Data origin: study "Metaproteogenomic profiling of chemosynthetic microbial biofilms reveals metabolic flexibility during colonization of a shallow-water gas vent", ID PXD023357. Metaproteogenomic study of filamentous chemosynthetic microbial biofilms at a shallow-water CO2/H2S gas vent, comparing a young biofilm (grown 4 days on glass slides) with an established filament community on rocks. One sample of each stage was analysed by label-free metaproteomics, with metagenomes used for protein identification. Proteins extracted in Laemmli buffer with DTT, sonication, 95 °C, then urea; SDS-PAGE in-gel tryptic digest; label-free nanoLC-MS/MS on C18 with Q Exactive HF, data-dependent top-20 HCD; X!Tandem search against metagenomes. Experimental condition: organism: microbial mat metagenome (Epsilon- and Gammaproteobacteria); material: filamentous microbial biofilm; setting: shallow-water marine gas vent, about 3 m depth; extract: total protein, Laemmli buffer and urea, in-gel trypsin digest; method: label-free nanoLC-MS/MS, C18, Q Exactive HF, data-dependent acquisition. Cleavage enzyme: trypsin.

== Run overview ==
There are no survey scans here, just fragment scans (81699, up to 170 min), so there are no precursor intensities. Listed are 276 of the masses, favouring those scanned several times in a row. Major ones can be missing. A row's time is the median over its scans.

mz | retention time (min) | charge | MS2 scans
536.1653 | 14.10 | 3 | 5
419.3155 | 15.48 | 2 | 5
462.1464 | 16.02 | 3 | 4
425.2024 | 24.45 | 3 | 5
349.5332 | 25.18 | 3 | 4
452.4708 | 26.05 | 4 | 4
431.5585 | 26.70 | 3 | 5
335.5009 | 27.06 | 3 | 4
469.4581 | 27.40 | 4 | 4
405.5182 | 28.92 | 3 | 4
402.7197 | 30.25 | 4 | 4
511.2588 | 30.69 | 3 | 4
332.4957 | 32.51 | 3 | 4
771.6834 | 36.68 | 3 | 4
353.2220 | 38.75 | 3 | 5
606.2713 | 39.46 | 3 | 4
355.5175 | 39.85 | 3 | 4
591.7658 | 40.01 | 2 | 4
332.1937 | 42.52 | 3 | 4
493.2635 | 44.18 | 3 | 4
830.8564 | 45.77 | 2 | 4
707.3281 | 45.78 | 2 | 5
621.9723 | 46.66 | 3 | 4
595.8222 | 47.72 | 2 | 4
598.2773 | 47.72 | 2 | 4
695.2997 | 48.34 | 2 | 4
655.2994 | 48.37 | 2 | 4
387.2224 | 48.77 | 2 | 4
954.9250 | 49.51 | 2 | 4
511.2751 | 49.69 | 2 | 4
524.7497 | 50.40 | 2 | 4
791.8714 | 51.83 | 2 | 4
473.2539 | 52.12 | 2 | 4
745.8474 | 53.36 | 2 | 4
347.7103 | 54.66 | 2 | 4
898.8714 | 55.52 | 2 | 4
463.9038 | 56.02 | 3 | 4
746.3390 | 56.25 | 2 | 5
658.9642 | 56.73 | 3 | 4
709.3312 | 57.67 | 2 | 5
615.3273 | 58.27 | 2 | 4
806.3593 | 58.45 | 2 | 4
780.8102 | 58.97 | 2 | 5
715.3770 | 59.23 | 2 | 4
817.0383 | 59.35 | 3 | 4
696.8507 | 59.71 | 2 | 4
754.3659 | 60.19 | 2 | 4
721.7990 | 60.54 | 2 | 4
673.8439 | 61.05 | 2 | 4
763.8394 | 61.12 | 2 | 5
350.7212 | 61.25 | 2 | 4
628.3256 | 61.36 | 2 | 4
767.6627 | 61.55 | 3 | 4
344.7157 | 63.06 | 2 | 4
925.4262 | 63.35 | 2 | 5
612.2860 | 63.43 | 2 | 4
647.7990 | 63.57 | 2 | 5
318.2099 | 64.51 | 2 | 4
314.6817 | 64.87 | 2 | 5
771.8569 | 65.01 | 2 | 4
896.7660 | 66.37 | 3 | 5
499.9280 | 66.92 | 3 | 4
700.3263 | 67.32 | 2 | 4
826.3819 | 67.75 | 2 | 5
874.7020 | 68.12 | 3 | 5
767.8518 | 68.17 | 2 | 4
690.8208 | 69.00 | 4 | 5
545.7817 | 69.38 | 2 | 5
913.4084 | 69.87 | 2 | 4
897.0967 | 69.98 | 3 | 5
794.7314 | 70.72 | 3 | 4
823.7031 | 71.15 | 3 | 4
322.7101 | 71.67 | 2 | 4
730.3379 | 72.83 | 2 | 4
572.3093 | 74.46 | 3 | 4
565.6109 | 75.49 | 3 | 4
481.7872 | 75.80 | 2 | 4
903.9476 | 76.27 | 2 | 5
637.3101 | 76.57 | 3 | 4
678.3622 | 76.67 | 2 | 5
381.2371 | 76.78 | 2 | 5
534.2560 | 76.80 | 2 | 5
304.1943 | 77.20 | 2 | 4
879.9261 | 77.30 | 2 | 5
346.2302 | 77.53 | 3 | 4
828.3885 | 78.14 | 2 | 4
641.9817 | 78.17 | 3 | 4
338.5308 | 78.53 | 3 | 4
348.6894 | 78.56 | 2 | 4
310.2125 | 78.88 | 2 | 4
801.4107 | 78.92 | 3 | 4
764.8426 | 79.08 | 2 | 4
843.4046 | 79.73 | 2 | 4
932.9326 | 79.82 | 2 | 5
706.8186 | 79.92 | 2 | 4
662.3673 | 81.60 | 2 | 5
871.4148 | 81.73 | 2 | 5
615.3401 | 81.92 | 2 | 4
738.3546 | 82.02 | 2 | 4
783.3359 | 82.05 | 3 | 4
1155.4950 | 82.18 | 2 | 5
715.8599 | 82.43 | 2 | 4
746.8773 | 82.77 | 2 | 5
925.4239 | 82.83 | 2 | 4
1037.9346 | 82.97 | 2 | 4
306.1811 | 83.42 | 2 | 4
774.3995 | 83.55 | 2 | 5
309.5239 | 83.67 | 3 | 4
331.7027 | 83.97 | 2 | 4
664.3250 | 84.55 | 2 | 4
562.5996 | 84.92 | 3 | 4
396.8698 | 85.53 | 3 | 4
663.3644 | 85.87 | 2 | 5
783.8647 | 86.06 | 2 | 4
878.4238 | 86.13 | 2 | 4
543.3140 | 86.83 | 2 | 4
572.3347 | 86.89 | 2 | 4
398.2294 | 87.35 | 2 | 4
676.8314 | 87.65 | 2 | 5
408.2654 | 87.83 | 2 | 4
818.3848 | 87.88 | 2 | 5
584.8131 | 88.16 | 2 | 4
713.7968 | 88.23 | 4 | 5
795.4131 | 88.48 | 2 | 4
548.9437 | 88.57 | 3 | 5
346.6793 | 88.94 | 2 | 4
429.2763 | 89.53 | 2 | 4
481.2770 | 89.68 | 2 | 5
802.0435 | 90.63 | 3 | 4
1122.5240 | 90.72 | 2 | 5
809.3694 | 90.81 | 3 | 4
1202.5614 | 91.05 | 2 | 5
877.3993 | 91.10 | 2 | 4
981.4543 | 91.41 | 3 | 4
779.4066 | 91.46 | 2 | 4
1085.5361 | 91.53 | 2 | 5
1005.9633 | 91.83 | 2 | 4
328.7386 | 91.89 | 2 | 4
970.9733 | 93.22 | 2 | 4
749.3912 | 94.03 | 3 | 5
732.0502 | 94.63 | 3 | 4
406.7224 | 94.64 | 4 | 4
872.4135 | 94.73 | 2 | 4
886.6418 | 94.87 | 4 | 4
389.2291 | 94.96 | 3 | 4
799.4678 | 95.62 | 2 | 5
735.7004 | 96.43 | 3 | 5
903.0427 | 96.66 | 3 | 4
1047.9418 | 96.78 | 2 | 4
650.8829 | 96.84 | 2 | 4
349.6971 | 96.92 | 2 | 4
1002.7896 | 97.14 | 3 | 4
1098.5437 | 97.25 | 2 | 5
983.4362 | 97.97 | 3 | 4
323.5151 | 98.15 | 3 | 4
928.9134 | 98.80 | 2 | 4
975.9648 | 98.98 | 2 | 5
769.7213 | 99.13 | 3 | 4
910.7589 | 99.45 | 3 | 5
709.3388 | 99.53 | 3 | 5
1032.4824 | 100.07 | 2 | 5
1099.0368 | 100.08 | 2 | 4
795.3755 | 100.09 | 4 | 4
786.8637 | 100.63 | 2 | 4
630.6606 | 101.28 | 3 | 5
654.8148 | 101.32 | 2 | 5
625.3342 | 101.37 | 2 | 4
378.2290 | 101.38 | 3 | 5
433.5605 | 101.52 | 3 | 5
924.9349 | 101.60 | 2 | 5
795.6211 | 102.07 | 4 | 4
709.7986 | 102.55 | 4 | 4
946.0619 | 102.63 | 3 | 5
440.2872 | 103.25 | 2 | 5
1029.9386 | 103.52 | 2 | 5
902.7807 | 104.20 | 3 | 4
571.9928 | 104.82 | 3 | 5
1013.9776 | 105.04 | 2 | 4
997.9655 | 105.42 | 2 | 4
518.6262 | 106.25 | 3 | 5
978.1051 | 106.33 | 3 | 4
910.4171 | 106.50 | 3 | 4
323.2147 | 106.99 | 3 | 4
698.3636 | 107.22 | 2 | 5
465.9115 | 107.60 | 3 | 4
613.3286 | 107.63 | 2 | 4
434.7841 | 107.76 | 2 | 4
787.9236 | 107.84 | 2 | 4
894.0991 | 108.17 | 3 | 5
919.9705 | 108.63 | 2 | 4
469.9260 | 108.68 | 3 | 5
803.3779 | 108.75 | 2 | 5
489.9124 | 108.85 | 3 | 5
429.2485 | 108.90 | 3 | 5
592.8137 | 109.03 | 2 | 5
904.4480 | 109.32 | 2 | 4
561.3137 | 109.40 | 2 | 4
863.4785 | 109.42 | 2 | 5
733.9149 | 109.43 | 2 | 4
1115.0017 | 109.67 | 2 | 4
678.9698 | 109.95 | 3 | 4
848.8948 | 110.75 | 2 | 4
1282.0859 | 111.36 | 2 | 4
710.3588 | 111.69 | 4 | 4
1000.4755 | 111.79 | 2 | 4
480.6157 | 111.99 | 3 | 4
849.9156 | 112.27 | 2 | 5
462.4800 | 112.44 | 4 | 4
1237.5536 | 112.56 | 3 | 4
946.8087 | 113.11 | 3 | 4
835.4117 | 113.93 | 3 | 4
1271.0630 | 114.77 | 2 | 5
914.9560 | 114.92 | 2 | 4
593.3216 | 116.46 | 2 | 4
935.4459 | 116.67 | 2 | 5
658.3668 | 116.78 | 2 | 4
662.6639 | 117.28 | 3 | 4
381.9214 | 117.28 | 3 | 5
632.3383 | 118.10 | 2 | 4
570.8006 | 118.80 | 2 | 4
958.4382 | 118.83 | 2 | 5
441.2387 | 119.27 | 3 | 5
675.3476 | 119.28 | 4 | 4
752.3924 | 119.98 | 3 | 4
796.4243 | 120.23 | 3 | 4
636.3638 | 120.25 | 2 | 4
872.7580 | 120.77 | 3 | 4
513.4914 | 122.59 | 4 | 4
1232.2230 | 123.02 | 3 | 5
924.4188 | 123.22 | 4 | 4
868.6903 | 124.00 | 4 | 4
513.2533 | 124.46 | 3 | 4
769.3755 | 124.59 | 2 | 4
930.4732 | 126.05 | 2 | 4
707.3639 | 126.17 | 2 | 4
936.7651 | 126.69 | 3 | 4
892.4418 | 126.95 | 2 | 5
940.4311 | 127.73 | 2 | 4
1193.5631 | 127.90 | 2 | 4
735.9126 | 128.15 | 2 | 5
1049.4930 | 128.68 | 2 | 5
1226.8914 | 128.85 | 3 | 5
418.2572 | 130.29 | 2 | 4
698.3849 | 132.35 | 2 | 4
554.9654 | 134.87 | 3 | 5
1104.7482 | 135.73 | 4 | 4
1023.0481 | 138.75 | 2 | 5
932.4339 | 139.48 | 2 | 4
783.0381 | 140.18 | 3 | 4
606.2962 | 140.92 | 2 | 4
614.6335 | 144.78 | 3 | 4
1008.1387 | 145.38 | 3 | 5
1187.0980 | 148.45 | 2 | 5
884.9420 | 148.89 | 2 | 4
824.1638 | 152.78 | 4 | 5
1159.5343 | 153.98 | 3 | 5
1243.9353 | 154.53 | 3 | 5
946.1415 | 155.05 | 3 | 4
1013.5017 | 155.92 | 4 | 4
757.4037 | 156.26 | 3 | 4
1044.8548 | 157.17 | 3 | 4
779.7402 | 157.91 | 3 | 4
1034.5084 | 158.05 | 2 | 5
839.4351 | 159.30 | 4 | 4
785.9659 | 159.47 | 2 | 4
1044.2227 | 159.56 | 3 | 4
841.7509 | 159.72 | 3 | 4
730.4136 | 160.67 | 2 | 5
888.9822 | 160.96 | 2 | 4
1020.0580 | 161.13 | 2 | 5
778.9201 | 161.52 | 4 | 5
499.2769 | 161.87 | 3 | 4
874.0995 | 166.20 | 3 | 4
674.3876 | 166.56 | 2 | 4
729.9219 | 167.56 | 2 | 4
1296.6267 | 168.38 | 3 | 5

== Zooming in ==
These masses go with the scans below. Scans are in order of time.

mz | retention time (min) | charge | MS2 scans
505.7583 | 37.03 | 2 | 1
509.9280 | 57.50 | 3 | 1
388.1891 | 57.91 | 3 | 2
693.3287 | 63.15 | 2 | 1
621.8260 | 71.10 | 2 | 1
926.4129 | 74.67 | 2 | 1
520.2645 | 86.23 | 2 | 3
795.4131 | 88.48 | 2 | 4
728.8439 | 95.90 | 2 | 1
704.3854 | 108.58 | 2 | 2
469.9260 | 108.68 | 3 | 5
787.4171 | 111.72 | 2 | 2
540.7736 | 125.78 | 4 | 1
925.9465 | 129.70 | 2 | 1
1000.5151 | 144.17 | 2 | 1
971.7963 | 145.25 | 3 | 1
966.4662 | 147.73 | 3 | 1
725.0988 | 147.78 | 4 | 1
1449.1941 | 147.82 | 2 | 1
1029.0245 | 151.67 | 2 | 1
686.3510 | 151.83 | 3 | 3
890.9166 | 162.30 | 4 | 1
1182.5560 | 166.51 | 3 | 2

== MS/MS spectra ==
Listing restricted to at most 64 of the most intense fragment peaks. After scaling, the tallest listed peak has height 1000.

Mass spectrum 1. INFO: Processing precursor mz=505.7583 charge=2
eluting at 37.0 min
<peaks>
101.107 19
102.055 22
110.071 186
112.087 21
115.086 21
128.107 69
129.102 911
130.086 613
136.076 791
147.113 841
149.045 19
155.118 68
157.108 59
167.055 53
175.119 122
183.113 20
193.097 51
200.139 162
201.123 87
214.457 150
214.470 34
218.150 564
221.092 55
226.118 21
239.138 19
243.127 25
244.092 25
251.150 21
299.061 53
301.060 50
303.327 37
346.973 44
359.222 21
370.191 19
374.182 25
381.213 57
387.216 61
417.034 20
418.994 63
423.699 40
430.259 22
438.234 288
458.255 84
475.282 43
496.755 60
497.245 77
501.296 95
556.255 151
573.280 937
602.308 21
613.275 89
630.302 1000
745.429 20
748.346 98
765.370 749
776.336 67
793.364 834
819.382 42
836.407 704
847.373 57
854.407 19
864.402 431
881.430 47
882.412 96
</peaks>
Top hit: RMVADGYAK
Confidence: 0.99
Peaks accounted for: {"101.107": "imm K", "112.087": "imm R-17", "129.102": "y1-18", "130.086": "y1-17", "136.076": "imm Y", "147.113": "y1", "193.097": "internal-GY-28", "200.139": "y2-18", "201.123": "y2-17", "218.150": "y2", "221.092": "internal-GY", "244.092": "internal-ADG", "359.222": "a3", "370.191": "b3-17", "381.213": "y3", "387.216": "b3", "423.699": "b8-18^2", "430.259": "a4", "438.234": "y4", "458.255": "b4", "496.755": "prec-18^2", "497.245": "prec-17^2", "556.255": "b5-17", "573.280": "b5", "602.308": "a6", "613.275": "b6-17", "630.302": "b6", "765.370": "a7", "776.336": "b7-17", "793.364": "b7", "836.407": "a8", "847.373": "b8-17", "854.407": "y8", "864.402": "b8"}

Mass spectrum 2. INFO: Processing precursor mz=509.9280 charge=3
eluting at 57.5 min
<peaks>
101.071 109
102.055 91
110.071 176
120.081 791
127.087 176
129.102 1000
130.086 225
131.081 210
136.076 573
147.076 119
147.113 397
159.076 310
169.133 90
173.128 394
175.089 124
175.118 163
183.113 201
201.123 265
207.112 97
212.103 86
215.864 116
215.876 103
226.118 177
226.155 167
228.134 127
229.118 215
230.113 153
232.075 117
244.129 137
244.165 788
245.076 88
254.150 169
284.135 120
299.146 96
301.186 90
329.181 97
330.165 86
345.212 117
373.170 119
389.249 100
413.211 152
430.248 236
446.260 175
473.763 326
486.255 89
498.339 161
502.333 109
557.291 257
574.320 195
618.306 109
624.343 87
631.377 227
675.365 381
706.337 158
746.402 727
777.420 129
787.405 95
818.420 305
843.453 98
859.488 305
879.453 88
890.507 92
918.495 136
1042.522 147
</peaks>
Top hit: LDKEYGFTQTTPK
Confidence: 0.99
Peaks accounted for: {"101.071": "imm Q", "102.055": "imm E", "120.081": "imm F", "129.102": "y1-18", "130.086": "y1-17", "136.076": "imm Y", "147.113": "y1", "201.123": "a2", "226.155": "y2-18", "229.118": "b2", "244.165": "y2", "329.181": "y6-18^2", "345.212": "y3", "373.170": "internal-DKE", "446.260": "y4", "486.255": "b4", "557.291": "y5-17", "574.320": "y5", "675.365": "y6", "706.337": "b6", "879.453": "y8", "1042.522": "y9"}

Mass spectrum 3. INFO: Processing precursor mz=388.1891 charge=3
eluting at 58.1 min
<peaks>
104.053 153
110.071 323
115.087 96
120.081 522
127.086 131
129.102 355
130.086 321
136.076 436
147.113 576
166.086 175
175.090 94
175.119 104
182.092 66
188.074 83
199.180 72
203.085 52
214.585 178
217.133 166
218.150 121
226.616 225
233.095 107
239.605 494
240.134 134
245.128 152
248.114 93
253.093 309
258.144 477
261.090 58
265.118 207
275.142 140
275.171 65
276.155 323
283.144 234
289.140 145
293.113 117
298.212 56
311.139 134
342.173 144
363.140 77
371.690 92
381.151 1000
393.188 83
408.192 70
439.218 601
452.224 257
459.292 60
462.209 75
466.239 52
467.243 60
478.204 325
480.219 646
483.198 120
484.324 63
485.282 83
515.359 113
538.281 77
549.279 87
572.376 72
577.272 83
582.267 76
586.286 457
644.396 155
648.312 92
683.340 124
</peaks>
Top hit: GAHDVPFYEK
Confidence: 0.99
Peaks accounted for: {"110.071": "imm H", "120.081": "imm F", "129.102": "y1-18", "130.086": "y1-17", "136.076": "imm Y", "147.113": "y1", "217.133": "internal-PF-28", "245.128": "internal-PF", "248.114": "b3-18", "253.093": "internal-HD", "258.144": "y2-18", "265.118": "internal-YE-28", "276.155": "y2", "283.144": "internal-FY-28", "289.140": "b6^2", "293.113": "internal-YE", "311.139": "internal-FY", "342.173": "y5^2", "363.140": "b4-18", "381.151": "b4", "408.192": "internal-PFY", "439.218": "y3", "452.224": "a5", "462.209": "b5-18", "480.219": "b5", "549.279": "a6", "577.272": "b6", "586.286": "y4", "683.340": "y5"}

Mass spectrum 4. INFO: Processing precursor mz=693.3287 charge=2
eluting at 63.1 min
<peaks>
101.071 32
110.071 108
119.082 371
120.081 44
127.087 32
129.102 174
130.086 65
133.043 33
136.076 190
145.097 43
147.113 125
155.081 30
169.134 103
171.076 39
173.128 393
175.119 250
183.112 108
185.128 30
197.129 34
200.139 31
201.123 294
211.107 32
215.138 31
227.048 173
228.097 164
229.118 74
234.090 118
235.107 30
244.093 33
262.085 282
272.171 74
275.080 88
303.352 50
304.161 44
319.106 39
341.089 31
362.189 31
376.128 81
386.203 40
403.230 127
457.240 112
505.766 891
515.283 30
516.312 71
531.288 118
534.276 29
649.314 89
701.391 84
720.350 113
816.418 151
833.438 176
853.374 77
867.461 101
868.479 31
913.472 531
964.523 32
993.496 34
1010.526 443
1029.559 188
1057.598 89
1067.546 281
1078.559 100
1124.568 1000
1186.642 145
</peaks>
Top hit: TC[+57.0215]GGPPN[+0.9840]GIQVER
Confidence: 0.99
Peaks accounted for: {"101.071": "imm Q", "127.087": "internal-GP-28", "133.043": "imm C(cam)", "155.081": "internal-GP", "175.119": "y1", "201.123": "internal-VE-28", "211.107": "internal-VE-18", "229.118": "internal-VE", "234.090": "a2", "262.085": "b2", "275.080": "internal-C[+57.0215]GG", "304.161": "y2", "319.106": "b3", "376.128": "b4", "386.203": "y3-17", "403.230": "y3", "457.240": "y8^2", "505.766": "y9^2", "531.288": "y4", "534.276": "y10^2", "701.391": "y6", "816.418": "y7", "913.472": "y8", "993.496": "y9-17", "1010.526": "y9", "1067.546": "y10", "1124.568": "y11"}

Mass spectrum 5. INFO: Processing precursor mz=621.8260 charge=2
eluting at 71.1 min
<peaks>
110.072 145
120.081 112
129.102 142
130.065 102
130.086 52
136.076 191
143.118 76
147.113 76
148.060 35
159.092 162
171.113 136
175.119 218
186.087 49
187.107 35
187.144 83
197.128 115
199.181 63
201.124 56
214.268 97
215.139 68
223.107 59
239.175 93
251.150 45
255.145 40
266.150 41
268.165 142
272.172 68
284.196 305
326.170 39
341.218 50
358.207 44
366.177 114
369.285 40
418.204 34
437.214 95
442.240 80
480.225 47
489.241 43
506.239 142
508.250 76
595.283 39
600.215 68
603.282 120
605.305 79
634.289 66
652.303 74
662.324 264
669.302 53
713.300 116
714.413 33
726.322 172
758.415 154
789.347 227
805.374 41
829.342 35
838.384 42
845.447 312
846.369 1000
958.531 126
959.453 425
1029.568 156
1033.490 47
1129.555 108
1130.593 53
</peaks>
Top hit: LGILGGENAQDR
Confidence: 0.99
Peaks accounted for: {"143.118": "a2", "171.113": "b2", "175.119": "y1", "284.196": "b3", "341.218": "internal-GILG", "418.204": "y3", "480.225": "y9^2", "489.241": "y4", "603.282": "y5", "789.347": "y7", "829.342": "y8-17", "846.369": "y8", "959.453": "y9", "1129.555": "y11"}

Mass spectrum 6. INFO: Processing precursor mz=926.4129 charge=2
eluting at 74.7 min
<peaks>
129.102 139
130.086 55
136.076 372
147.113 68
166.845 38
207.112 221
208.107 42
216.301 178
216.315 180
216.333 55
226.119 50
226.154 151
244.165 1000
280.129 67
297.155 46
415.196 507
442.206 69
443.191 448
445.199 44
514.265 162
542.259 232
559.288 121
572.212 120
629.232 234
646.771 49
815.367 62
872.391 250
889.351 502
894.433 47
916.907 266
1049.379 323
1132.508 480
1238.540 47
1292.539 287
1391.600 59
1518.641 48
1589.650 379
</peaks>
Top hit: QPAYVC[+57.0215]PYGPAGC[+57.0215]ADPK picked at isotope +1
Confidence: 0.99
Peaks accounted for: {"129.102": "y1-18", "130.086": "y1-17", "136.076": "imm Y", "147.113": "y1", "208.107": "b2-18", "226.119": "b2", "226.154": "y2-18", "244.165": "y2", "280.129": "b3-17", "297.155": "b3", "415.196": "internal-PYGP", "442.206": "b4-18", "443.191": "b4-17", "542.259": "b5-17", "559.288": "b5", "572.212": "internal-PAGC[+57.0215]AD", "646.771": "y12^2", "815.367": "y8", "872.391": "y9", "916.907": "prec-18^2", "1132.508": "y11", "1292.539": "y12", "1391.600": "y13", "1589.650": "b15-18"}

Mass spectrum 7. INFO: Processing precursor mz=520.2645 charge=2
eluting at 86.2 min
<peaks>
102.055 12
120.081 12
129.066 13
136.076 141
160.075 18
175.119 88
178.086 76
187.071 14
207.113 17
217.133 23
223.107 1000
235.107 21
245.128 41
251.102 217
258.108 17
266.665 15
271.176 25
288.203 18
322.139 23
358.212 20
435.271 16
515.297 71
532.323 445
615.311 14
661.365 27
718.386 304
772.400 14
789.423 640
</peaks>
Top hit: SYAGEPFLR
Confidence: 0.99
Peaks accounted for: {"102.055": "imm E", "120.081": "imm F", "129.066": "internal-AG", "136.076": "imm Y", "175.119": "y1", "187.071": "internal-GE", "207.113": "internal-YA-28", "217.133": "internal-PF-28", "223.107": "a2", "235.107": "internal-YA", "245.128": "internal-PF", "251.102": "b2", "258.108": "internal-AGE", "266.665": "y4^2", "271.176": "y2-17", "288.203": "y2", "322.139": "b3", "358.212": "internal-PFL", "435.271": "y3", "515.297": "y4-17", "532.323": "y4", "661.365": "y5", "718.386": "y6", "772.400": "y7-17", "789.423": "y7"}

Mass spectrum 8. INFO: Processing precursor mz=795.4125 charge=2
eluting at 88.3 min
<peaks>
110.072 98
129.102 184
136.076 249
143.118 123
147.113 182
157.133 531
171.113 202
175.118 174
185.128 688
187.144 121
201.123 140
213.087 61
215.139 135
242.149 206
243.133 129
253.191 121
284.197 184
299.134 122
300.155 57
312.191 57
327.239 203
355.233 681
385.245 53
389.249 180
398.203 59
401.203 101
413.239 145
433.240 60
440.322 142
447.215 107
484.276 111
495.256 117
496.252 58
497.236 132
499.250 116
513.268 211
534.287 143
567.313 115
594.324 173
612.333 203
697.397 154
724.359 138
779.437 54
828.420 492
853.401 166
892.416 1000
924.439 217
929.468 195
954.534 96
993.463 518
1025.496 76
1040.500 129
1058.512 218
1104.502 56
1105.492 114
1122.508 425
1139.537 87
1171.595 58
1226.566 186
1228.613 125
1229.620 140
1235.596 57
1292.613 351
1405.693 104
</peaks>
Top hit: AIIGLETPNM[+15.9949]TGGTAK
Confidence: 0.98
Peaks accounted for: {"129.102": "y1-18", "143.118": "internal-IG-28", "147.113": "y1", "157.133": "a2", "171.113": "internal-IG", "185.128": "b2", "201.123": "y2-17", "215.139": "internal-LE-28", "243.133": "internal-LE", "284.197": "internal-IIG", "300.155": "internal-GLE", "327.239": "a4", "355.233": "b4", "401.203": "internal-GLET", "413.239": "internal-IGLE", "433.240": "y5", "497.236": "y10^2", "534.287": "y6", "828.420": "y9-64", "892.416": "y9", "929.468": "y10-64", "993.463": "y10", "1058.512": "y11-64", "1104.502": "y11-18", "1122.508": "y11", "1171.595": "y12-64", "1228.613": "y13-64", "1229.620": "y13-64 13C", "1235.596": "y12", "1292.613": "y13", "1405.693": "y14"}

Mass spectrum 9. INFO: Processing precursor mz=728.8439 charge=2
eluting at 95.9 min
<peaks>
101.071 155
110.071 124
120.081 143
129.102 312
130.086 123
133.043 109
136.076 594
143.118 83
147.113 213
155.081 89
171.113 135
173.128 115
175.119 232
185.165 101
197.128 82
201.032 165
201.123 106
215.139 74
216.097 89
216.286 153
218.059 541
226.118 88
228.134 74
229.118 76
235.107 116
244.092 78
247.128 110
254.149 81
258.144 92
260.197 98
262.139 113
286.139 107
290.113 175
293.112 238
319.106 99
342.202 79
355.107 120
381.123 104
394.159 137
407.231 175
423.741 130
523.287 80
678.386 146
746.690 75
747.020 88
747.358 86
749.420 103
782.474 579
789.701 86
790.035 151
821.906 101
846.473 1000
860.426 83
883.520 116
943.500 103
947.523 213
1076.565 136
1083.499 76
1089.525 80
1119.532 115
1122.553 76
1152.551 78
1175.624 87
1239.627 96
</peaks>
Top hit: GC[+57.0215]YETPAGTIM[+15.9949]LK
Confidence: 0.99
Peaks accounted for: {"129.102": "y1-18", "130.086": "y1-17", "133.043": "imm C(cam)", "136.076": "imm Y", "147.113": "y1", "218.059": "b2", "226.118": "internal-PAG", "260.197": "y2", "381.123": "b3", "394.159": "internal-YET", "407.231": "y3", "423.741": "y8^2", "678.386": "y6", "749.420": "y7", "782.474": "y8-64", "846.473": "y8", "883.520": "y9-64", "947.523": "y9", "1076.565": "y10", "1175.624": "y11-64", "1239.627": "y11"}

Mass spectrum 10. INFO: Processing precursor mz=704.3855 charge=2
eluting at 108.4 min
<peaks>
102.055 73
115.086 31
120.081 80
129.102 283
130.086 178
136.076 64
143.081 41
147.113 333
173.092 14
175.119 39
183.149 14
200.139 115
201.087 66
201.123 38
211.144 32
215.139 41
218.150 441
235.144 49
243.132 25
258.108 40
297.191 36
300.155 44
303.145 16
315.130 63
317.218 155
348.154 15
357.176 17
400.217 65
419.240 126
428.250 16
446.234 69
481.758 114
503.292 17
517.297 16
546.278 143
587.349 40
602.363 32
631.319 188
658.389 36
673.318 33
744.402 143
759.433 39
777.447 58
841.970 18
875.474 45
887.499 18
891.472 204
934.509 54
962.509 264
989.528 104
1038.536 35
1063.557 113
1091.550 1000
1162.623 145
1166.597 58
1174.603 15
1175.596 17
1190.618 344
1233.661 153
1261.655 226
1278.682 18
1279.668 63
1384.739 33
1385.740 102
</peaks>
Top hit: VYRPDLFAEVAK
Confidence: 0.99
Peaks accounted for: {"102.055": "imm E", "120.081": "imm F", "129.102": "y1-18", "130.086": "y1-17", "136.076": "imm Y", "147.113": "y1", "173.092": "internal-AE-28", "200.139": "y2-18", "201.087": "internal-AE", "201.123": "y2-17", "218.150": "y2", "235.144": "a2", "300.155": "internal-AEV", "317.218": "y3", "348.154": "internal-FAE", "419.240": "b3", "428.250": "y4-18", "446.234": "b7^2", "481.758": "b8^2", "517.297": "y5", "546.278": "b9^2", "631.319": "b5", "673.318": "internal-PDLFAE", "744.402": "b6", "759.433": "y7-18", "777.447": "y7", "891.472": "b7", "934.509": "a8", "962.509": "b8", "989.528": "y9", "1063.557": "a9", "1091.550": "b9", "1162.623": "a10", "1190.618": "b10", "1233.661": "a11", "1261.655": "b11"}

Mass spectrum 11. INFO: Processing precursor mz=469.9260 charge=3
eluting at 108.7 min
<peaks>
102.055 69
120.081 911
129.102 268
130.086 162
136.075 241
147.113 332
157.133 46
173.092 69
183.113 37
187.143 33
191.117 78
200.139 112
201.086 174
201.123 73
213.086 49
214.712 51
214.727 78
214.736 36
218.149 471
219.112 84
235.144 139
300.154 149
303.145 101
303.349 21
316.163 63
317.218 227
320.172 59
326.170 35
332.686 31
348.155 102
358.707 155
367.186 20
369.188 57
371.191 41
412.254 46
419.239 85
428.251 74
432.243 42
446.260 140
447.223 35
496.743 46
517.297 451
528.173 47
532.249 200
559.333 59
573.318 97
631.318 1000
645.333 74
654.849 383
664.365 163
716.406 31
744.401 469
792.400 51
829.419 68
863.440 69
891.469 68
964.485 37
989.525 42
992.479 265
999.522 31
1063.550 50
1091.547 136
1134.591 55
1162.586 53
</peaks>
The same neutral mass as scan 10, at another charge and at about the same time. The peaks in common include that scan's b6, b7, b9, y1, y2, y3, y5 and y9.
Top hit: VYRPDLFAEVAK
Confidence: 0.99
Peaks accounted for: {"102.055": "imm E", "120.081": "imm F", "129.102": "y1-18", "130.086": "y1-17", "136.075": "imm Y", "147.113": "y1", "173.092": "internal-AE-28", "191.117": "internal-FA-28", "200.139": "y2-18", "201.086": "internal-AE", "201.123": "y2-17", "213.086": "internal-PD", "218.149": "y2", "219.112": "internal-FA", "235.144": "a2", "300.154": "internal-AEV", "316.163": "b5^2", "317.218": "y3", "320.172": "internal-YR", "326.170": "internal-PDL", "332.686": "y6^2", "348.155": "internal-FAE", "369.188": "internal-RPD", "371.191": "internal-AEVA", "419.239": "b3", "428.251": "y4-18", "446.260": "y4", "447.223": "internal-DLFA", "517.297": "y5", "532.249": "internal-YRPD", "573.318": "y10^2", "631.318": "b5", "654.849": "y11^2", "664.365": "y6", "716.406": "a6", "744.401": "b6", "891.469": "b7", "989.525": "y9", "1063.550": "a9", "1091.547": "b9"}

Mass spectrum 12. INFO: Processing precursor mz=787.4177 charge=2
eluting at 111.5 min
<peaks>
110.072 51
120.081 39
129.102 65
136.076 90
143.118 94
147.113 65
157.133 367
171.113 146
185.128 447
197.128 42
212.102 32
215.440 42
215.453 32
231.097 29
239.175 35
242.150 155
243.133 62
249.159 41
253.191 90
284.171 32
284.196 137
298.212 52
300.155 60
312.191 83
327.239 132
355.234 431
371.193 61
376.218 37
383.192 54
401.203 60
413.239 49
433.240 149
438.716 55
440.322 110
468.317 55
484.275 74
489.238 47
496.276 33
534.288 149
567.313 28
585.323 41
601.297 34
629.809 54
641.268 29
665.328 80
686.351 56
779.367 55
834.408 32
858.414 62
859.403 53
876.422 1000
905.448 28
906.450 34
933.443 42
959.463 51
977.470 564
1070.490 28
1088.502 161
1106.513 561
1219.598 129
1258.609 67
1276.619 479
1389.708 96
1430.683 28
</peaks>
Against scan 8, the neutral mass is about 15.99 Da lighter. Recurring here: that scan's b2, b4, y1, y5 and y6. Shifted by that mass, divided by the ion's charge: that scan's y9 to 876.422, y10 to 977.470, y10^2 to 489.238, y11 to 1106.513, y12 to 1219.598.
Top hit: AIIGLETPNMTGGTAK
Confidence: 0.99
Peaks accounted for: {"129.102": "y1-18", "143.118": "internal-IG-28", "147.113": "y1", "157.133": "a2", "171.113": "internal-IG", "185.128": "b2", "212.102": "internal-PN", "231.097": "internal-ET", "243.133": "internal-LE", "284.196": "internal-IIG", "298.212": "b3", "300.155": "internal-GLE", "327.239": "a4", "355.234": "b4", "376.218": "y4", "401.203": "internal-GLET", "413.239": "internal-IGLE", "433.240": "y5", "438.716": "y9^2", "440.322": "a5", "468.317": "b5", "489.238": "y10^2", "534.288": "y6", "601.297": "y12-18^2", "629.809": "y13-18^2", "665.328": "y7", "686.351": "y14-18^2", "779.367": "y8", "858.414": "y9-18", "859.403": "y9-17", "876.422": "y9", "959.463": "y10-18", "977.470": "y10", "1088.502": "y11-18", "1106.513": "y11", "1219.598": "y12", "1258.609": "y13-18", "1276.619": "y13", "1389.708": "y14"}

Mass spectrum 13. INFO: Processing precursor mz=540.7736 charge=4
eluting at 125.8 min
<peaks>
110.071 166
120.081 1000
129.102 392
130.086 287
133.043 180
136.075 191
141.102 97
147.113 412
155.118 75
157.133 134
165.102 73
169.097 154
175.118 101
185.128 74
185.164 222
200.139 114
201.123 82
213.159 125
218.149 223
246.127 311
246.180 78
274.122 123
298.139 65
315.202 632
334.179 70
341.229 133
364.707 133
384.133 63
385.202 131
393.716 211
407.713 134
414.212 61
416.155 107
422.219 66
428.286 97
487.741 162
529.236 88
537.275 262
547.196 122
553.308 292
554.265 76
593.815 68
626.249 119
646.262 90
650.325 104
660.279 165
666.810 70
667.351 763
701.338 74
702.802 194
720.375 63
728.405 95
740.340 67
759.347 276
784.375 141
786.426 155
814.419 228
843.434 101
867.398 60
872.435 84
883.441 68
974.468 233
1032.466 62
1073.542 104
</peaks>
Top hit: LARPDNFC[+57.0215]IVMDHYIPAK
Confidence: 0.99
Peaks accounted for: {"110.071": "imm H", "120.081": "imm F", "129.102": "y1-18", "130.086": "y1-17", "133.043": "imm C(cam)", "136.075": "imm Y", "141.102": "internal-PA-28", "147.113": "y1", "157.133": "a2", "169.097": "internal-PA", "185.128": "b2", "185.164": "internal-IV-28", "200.139": "y2-18", "201.123": "y2-17", "213.159": "internal-IV", "218.149": "y2", "246.127": "internal-C[+57.0215]I-28", "274.122": "internal-C[+57.0215]I", "315.202": "y3", "334.179": "b6^2", "341.229": "b3", "364.707": "y6^2", "384.133": "internal-MDH", "407.713": "b7^2", "414.212": "internal-HYI", "416.155": "internal-DHY", "422.219": "y7^2", "428.286": "y4", "487.741": "y8^2", "529.236": "internal-DHYI", "537.275": "y9^2", "547.196": "internal-MDHY", "553.308": "b5", "650.325": "b6-17", "667.351": "b6", "728.405": "y6", "786.426": "a7", "814.419": "b7", "843.434": "y7", "1073.542": "y9"}

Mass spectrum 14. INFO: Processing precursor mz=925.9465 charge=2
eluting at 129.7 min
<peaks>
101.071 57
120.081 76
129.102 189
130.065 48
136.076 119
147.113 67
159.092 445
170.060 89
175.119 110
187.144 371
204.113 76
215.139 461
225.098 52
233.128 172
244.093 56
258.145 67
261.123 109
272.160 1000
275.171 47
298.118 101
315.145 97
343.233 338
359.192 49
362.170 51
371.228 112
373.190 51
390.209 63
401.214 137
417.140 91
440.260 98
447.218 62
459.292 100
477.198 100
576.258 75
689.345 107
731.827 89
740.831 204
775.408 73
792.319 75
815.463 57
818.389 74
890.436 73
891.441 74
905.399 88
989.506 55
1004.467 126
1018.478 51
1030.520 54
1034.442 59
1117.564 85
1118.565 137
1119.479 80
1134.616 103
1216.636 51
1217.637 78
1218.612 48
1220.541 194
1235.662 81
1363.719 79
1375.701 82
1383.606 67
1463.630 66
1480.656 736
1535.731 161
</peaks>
Top hit: WQC[+57.0215]GTVQVDFNLPER picked at isotope +2
Confidence: 0.90
Peaks accounted for: {"101.071": "imm Q", "120.081": "imm F", "159.092": "imm W", "175.119": "y1", "298.118": "b2-17", "315.145": "b2", "401.214": "y3", "775.408": "y6", "890.436": "y7", "891.441": "y7 13C", "989.506": "y8", "1117.564": "y9", "1118.565": "y9 13C", "1216.636": "y10", "1217.637": "y10 13C"}

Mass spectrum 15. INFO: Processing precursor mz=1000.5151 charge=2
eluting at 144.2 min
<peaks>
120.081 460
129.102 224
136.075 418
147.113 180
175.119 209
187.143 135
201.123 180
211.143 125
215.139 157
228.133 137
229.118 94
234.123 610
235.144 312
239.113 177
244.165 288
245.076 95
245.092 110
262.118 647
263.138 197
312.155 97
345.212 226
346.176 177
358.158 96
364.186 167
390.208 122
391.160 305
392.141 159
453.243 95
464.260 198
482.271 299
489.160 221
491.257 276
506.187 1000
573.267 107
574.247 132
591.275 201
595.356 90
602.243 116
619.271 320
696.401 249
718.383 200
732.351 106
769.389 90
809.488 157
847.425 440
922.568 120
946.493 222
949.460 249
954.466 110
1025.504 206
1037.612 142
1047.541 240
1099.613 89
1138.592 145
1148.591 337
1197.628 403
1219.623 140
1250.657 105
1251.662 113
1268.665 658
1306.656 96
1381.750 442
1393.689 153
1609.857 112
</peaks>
Top hit: NFEDILAC[+57.0215]DIITIHTPK
Confidence: 0.99
Peaks accounted for: {"120.081": "imm F", "129.102": "y1-18", "147.113": "y1", "187.143": "internal-IT-28", "201.123": "internal-DI-28", "215.139": "internal-IT", "229.118": "internal-DI", "234.123": "a2", "239.113": "internal-HT", "244.165": "y2", "245.076": "internal-ED", "245.092": "b2-17", "262.118": "b2", "345.212": "y3", "358.158": "internal-EDI", "391.160": "b3", "392.141": "internal-FED", "453.243": "internal-TIHT", "464.260": "y4-18", "482.271": "y4", "489.160": "b4-17", "506.187": "b4", "591.275": "a5", "595.356": "y5", "602.243": "b5-17", "619.271": "b5", "696.401": "y6", "732.351": "b6", "809.488": "y7", "922.568": "y8", "1197.628": "y10", "1250.657": "y11-18", "1251.662": "y11-18 13C", "1268.665": "y11", "1381.750": "y12", "1609.857": "y14"}

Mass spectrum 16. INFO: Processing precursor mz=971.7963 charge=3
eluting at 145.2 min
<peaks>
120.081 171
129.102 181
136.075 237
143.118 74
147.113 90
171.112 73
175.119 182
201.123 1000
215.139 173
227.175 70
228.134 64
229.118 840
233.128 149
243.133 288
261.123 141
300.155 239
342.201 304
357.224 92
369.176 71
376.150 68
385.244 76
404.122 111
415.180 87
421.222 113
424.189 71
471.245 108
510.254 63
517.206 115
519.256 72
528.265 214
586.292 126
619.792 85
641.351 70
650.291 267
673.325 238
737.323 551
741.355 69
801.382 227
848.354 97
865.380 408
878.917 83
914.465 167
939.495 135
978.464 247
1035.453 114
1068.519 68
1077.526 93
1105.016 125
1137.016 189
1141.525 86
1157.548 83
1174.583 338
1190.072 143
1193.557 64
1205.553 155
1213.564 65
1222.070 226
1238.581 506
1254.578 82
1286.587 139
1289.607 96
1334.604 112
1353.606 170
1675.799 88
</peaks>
Top hit: DILEGIC[+57.0215]ENLFQKDPYLQSGGDM[+15.9949]VR
Confidence: 0.99
Peaks accounted for: {"120.081": "imm F", "136.075": "imm Y", "143.118": "internal-GI-28", "171.112": "internal-GI", "175.119": "y1", "201.123": "a2", "215.139": "internal-LE-28", "227.175": "internal-IL", "228.134": "internal-NL", "229.118": "b2", "233.128": "internal-PY-28", "243.133": "internal-LE", "261.123": "internal-PY", "300.155": "internal-LEG", "342.201": "b3", "357.224": "y3-64", "376.150": "internal-DPY", "404.122": "internal-C[+57.0215]EN", "421.222": "y3", "424.189": "y8-18^2", "471.245": "b4", "510.254": "b5-18", "517.206": "internal-IC[+57.0215]EN", "519.256": "internal-FQKD", "528.265": "b5", "586.292": "y6-64", "619.792": "y11^2", "641.351": "b6", "650.291": "y6", "673.325": "y7-64", "737.323": "y7", "741.355": "y13^2", "801.382": "b7", "848.354": "y8-17", "865.380": "y8", "878.917": "y15^2", "914.465": "y9-64", "978.464": "y9", "1077.526": "y10-64", "1105.016": "y19-64^2", "1137.016": "y19^2", "1141.525": "y10", "1157.548": "b10", "1174.583": "y11-64", "1190.072": "y21-64^2", "1193.557": "y20^2", "1213.564": "y21-17^2", "1222.070": "y21^2", "1238.581": "y11", "1286.587": "y22^2", "1289.607": "y12-64", "1353.606": "y12", "1675.799": "b14"}

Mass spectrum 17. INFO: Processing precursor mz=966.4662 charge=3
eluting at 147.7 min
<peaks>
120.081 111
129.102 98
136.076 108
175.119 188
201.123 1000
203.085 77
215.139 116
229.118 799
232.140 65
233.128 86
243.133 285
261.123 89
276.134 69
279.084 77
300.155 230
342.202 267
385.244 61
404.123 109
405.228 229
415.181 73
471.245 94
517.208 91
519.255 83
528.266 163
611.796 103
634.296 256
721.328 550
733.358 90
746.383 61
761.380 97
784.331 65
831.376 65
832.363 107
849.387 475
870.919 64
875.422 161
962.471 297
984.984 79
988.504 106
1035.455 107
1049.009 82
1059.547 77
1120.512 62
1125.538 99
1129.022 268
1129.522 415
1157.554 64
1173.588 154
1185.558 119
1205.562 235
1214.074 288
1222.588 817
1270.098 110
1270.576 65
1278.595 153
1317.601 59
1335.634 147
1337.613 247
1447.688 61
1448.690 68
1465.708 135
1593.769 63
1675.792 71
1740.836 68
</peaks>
Compared with scan 16, the neutral mass is about 15.99 Da lighter. The peaks in common include that scan's b2, b3, b4, b5, b10, b14 and y1. Shifted by that mass: that scan's y3 to 405.228, y6 to 634.296, y7 to 721.328, y8 to 849.387, y9 to 962.471.
Top hit: DILEGIC[+57.0215]ENLFQKDPYLQSGGDMVR
Confidence: 0.99
Peaks accounted for: {"120.081": "imm F", "136.076": "imm Y", "175.119": "y1", "201.123": "a2", "215.139": "internal-LE-28", "229.118": "b2", "233.128": "internal-PY-28", "243.133": "internal-LE", "261.123": "internal-PY", "276.134": "internal-FQ", "300.155": "internal-LEG", "342.202": "b3", "404.123": "internal-C[+57.0215]EN", "405.228": "y3", "471.245": "b4", "517.208": "internal-IC[+57.0215]EN", "519.255": "internal-FQKD", "528.266": "b5", "611.796": "y11^2", "634.296": "y6", "721.328": "y7", "733.358": "y13^2", "831.376": "y8-18", "832.363": "y8-17", "849.387": "y8", "870.919": "y15^2", "962.471": "y9", "1049.009": "y18^2", "1120.512": "y19-17^2", "1125.538": "y10", "1129.022": "y19^2", "1129.522": "y19^2 13C", "1157.554": "b10", "1185.558": "y20^2", "1205.562": "y11-17", "1214.074": "y21^2", "1222.588": "y11", "1278.595": "y22^2", "1337.613": "y12", "1447.688": "y13-18", "1448.690": "y13-17", "1465.708": "y13", "1593.769": "y14", "1675.792": "b14", "1740.836": "y15"}

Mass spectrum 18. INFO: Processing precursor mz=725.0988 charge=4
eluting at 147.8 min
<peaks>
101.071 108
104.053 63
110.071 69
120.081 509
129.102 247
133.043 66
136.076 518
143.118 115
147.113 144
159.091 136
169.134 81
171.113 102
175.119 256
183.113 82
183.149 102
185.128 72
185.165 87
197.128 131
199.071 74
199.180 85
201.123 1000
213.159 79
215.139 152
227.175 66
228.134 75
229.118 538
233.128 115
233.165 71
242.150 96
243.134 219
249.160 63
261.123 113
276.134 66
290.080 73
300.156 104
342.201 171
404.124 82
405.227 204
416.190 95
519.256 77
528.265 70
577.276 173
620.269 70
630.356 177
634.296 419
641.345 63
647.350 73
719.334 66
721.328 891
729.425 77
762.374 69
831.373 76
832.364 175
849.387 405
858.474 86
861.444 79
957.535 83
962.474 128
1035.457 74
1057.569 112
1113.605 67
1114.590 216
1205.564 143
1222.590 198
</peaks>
The same neutral mass as scan 17, at another charge and at about the same time. The peaks in common include that scan's b5, y1, y3, y6, y7, y8, y9 and y11.
Top hit: DILEGIC[+57.0215]ENLFQKDPYLQSGGDMVR
Confidence: 0.99
Peaks accounted for: {"101.071": "imm Q", "104.053": "imm M", "120.081": "imm F", "133.043": "imm C(cam)", "136.076": "imm Y", "143.118": "internal-GI-28", "171.113": "internal-GI", "175.119": "y1", "199.180": "internal-IL-28", "201.123": "a2", "215.139": "internal-LE-28", "227.175": "internal-IL", "228.134": "internal-NL", "229.118": "b2", "233.128": "internal-PY-28", "242.150": "internal-LQ", "243.134": "internal-LE", "261.123": "internal-PY", "276.134": "internal-FQ", "290.080": "internal-C[+57.0215]E", "300.156": "internal-LEG", "342.201": "b3", "404.124": "internal-C[+57.0215]EN", "405.227": "y3", "416.190": "y8-18^2", "519.256": "internal-FQKD", "528.265": "b5", "577.276": "y5", "634.296": "y6", "641.345": "b6", "721.328": "y7", "831.373": "y8-18", "832.364": "y8-17", "849.387": "y8", "962.474": "y9", "1205.564": "y11-17", "1222.590": "y11"}

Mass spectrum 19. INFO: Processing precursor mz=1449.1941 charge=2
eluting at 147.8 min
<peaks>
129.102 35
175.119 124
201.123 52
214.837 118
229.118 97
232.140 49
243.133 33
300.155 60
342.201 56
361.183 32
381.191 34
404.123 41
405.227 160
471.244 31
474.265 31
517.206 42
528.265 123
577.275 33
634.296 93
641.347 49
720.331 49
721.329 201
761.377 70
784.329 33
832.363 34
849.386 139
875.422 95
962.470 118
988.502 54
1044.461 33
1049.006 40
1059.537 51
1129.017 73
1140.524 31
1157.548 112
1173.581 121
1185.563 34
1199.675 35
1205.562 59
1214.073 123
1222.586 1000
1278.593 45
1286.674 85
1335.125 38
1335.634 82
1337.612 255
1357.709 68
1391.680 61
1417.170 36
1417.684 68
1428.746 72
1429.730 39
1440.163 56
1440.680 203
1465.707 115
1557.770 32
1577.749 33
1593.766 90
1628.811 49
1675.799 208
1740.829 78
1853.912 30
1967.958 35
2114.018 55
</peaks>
The same neutral mass as scan 17, at another charge and at about the same time. Recurring here: scan 17's y13, y14, y15, y18^2, y19^2, y20^2, y21^2 and y22^2.
Top hit: DILEGIC[+57.0215]ENLFQKDPYLQSGGDMVR
Confidence: 0.99
Peaks accounted for: {"175.119": "y1", "201.123": "a2", "229.118": "b2", "243.133": "internal-LE", "300.155": "internal-LEG", "342.201": "b3", "404.123": "internal-C[+57.0215]EN", "405.227": "y3", "471.244": "b4", "517.206": "internal-IC[+57.0215]EN", "528.265": "b5", "577.275": "y5", "634.296": "y6", "641.347": "b6", "721.329": "y7", "832.363": "y8-17", "849.386": "y8", "962.470": "y9", "1044.461": "b9", "1049.006": "y18^2", "1129.017": "y19^2", "1140.524": "b10-17", "1157.548": "b10", "1185.563": "y20^2", "1205.562": "y11-17", "1214.073": "y21^2", "1222.586": "y11", "1278.593": "y22^2", "1335.125": "y23^2", "1335.634": "y23^2 13C", "1337.612": "y12", "1391.680": "y24^2", "1440.680": "prec-17^2", "1465.707": "y13", "1593.766": "y14", "1675.799": "b14", "1740.829": "y15", "1853.912": "y16", "1967.958": "y17"}

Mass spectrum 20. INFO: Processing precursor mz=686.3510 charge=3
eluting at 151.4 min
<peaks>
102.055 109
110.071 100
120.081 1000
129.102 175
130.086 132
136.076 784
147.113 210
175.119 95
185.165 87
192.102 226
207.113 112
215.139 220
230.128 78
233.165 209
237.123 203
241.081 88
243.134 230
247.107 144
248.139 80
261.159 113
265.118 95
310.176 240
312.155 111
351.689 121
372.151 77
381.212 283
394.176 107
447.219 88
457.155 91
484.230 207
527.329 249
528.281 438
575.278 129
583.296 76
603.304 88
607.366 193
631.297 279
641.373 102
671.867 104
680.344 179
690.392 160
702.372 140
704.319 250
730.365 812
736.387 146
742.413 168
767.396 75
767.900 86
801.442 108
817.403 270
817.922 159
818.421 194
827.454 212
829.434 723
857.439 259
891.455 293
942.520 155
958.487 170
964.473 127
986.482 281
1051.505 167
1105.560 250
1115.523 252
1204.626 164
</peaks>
Top hit: no confident match

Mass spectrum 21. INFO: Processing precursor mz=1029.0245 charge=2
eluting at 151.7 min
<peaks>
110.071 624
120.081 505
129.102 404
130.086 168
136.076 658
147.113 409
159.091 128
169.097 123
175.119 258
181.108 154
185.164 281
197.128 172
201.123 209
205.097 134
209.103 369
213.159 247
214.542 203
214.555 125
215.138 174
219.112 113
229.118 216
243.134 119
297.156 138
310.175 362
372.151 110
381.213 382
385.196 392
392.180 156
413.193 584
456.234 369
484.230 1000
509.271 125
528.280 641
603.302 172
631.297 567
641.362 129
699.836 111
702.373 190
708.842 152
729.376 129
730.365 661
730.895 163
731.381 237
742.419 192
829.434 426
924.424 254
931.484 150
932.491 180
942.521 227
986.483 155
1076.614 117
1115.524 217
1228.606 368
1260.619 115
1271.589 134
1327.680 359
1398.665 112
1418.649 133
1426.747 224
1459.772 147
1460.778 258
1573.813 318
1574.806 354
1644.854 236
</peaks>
Top hit: unknown

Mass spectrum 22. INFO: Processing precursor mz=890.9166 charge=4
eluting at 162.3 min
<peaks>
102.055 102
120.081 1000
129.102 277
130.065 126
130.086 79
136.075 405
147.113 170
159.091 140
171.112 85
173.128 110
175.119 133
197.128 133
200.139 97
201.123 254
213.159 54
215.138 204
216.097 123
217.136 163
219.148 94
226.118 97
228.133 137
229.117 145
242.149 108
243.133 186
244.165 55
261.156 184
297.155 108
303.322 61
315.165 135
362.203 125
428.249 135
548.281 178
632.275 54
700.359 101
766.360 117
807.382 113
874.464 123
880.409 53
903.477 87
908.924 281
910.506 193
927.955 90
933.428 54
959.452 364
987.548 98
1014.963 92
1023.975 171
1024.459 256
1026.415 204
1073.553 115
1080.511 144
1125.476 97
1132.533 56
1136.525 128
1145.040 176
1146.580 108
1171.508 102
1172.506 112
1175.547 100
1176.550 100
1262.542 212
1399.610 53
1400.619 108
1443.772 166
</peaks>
Top hit: VTNLTDYGC[+57.0215]FAELEEGVEGLVHVSEM[+15.9949]DWTNK picked at isotope +2
Confidence: 0.90
Peaks accounted for: {"102.055": "imm E", "120.081": "imm F", "129.102": "y1-18", "130.086": "y1-17", "136.075": "imm Y", "147.113": "y1", "159.091": "imm W", "171.112": "internal-GL", "173.128": "a2", "197.128": "internal-LT-18", "200.139": "internal-NL-28", "201.123": "b2", "213.159": "internal-LV", "215.138": "internal-LT", "216.097": "internal-TN", "228.133": "internal-NL", "229.117": "internal-VE", "243.133": "internal-EL", "261.156": "y2", "297.155": "b3-18", "315.165": "b3", "362.203": "y3", "428.249": "b4", "548.281": "y4", "766.360": "y13^2", "807.382": "b7", "880.409": "y15^2", "908.924": "y16^2", "1026.415": "y8", "1125.476": "y9", "1171.508": "b10", "1172.506": "b10 13C", "1262.542": "y10"}

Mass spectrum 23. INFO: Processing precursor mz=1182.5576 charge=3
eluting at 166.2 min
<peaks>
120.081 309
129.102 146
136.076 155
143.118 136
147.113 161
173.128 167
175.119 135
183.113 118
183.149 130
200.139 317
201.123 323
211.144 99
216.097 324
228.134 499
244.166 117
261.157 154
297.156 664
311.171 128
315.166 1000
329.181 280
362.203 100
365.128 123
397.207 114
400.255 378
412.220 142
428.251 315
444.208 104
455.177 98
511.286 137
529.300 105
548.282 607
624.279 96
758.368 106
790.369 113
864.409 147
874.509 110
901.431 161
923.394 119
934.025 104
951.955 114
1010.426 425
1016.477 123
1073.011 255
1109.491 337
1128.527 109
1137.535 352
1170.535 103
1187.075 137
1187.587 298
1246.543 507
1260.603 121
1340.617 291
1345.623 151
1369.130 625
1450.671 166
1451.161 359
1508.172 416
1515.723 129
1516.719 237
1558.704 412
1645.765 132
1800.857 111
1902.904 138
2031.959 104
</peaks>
Top hit: VSNLTDYGC[+57.0215]FVEIEDGVEGLVHVSEMDWTNK picked at isotope +3
Confidence: 0.85
Peaks accounted for: {"120.081": "imm F", "129.102": "y1-18", "136.076": "imm Y", "147.113": "y1", "261.157": "y2", "297.156": "internal-SNL-18", "311.171": "internal-NLT-18", "315.166": "internal-SNL", "329.181": "internal-NLT", "362.203": "y3", "365.128": "internal-GC[+57.0215]F", "397.207": "b4-17", "444.208": "internal-NLTD", "548.282": "y4", "758.368": "y13^2", "923.394": "y7", "1010.426": "b9", "1109.491": "y9", "1246.543": "y10", "1345.623": "y11", "1515.723": "y13", "1516.719": "y13 13C", "1800.857": "y16"}

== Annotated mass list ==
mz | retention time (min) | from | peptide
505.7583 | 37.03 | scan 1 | RMVADGYAK
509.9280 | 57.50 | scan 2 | LDKEYGFTQTTPK
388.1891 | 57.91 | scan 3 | GAHDVPFYEK
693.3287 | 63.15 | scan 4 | TC[+57.0215]GGPPN[+0.9840]GIQVER
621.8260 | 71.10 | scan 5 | LGILGGENAQDR
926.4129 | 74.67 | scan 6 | QPAYVC[+57.0215]PYGPAGC[+57.0215]ADPK picked at isotope +1
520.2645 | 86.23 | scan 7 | SYAGEPFLR
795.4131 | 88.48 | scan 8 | AIIGLETPNM[+15.9949]TGGTAK
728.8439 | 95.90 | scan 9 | GC[+57.0215]YETPAGTIM[+15.9949]LK
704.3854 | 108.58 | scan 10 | VYRPDLFAEVAK
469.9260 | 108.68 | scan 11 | VYRPDLFAEVAK
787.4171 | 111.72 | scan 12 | AIIGLETPNMTGGTAK
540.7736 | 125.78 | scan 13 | LARPDNFC[+57.0215]IVMDHYIPAK
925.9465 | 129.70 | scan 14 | WQC[+57.0215]GTVQVDFNLPER picked at isotope +2
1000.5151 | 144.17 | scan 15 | NFEDILAC[+57.0215]DIITIHTPK
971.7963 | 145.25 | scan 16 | DILEGIC[+57.0215]ENLFQKDPYLQSGGDM[+15.9949]VR
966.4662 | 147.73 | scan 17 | DILEGIC[+57.0215]ENLFQKDPYLQSGGDMVR
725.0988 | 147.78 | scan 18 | DILEGIC[+57.0215]ENLFQKDPYLQSGGDMVR
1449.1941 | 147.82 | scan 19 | DILEGIC[+57.0215]ENLFQKDPYLQSGGDMVR
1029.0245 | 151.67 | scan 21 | no label
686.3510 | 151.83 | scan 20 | no label
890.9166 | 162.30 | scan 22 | VTNLTDYGC[+57.0215]FAELEEGVEGLVHVSEM[+15.9949]DWTNK picked at isotope +2
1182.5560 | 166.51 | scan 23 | VSNLTDYGC[+57.0215]FVEIEDGVEGLVHVSEMDWTNK picked at isotope +3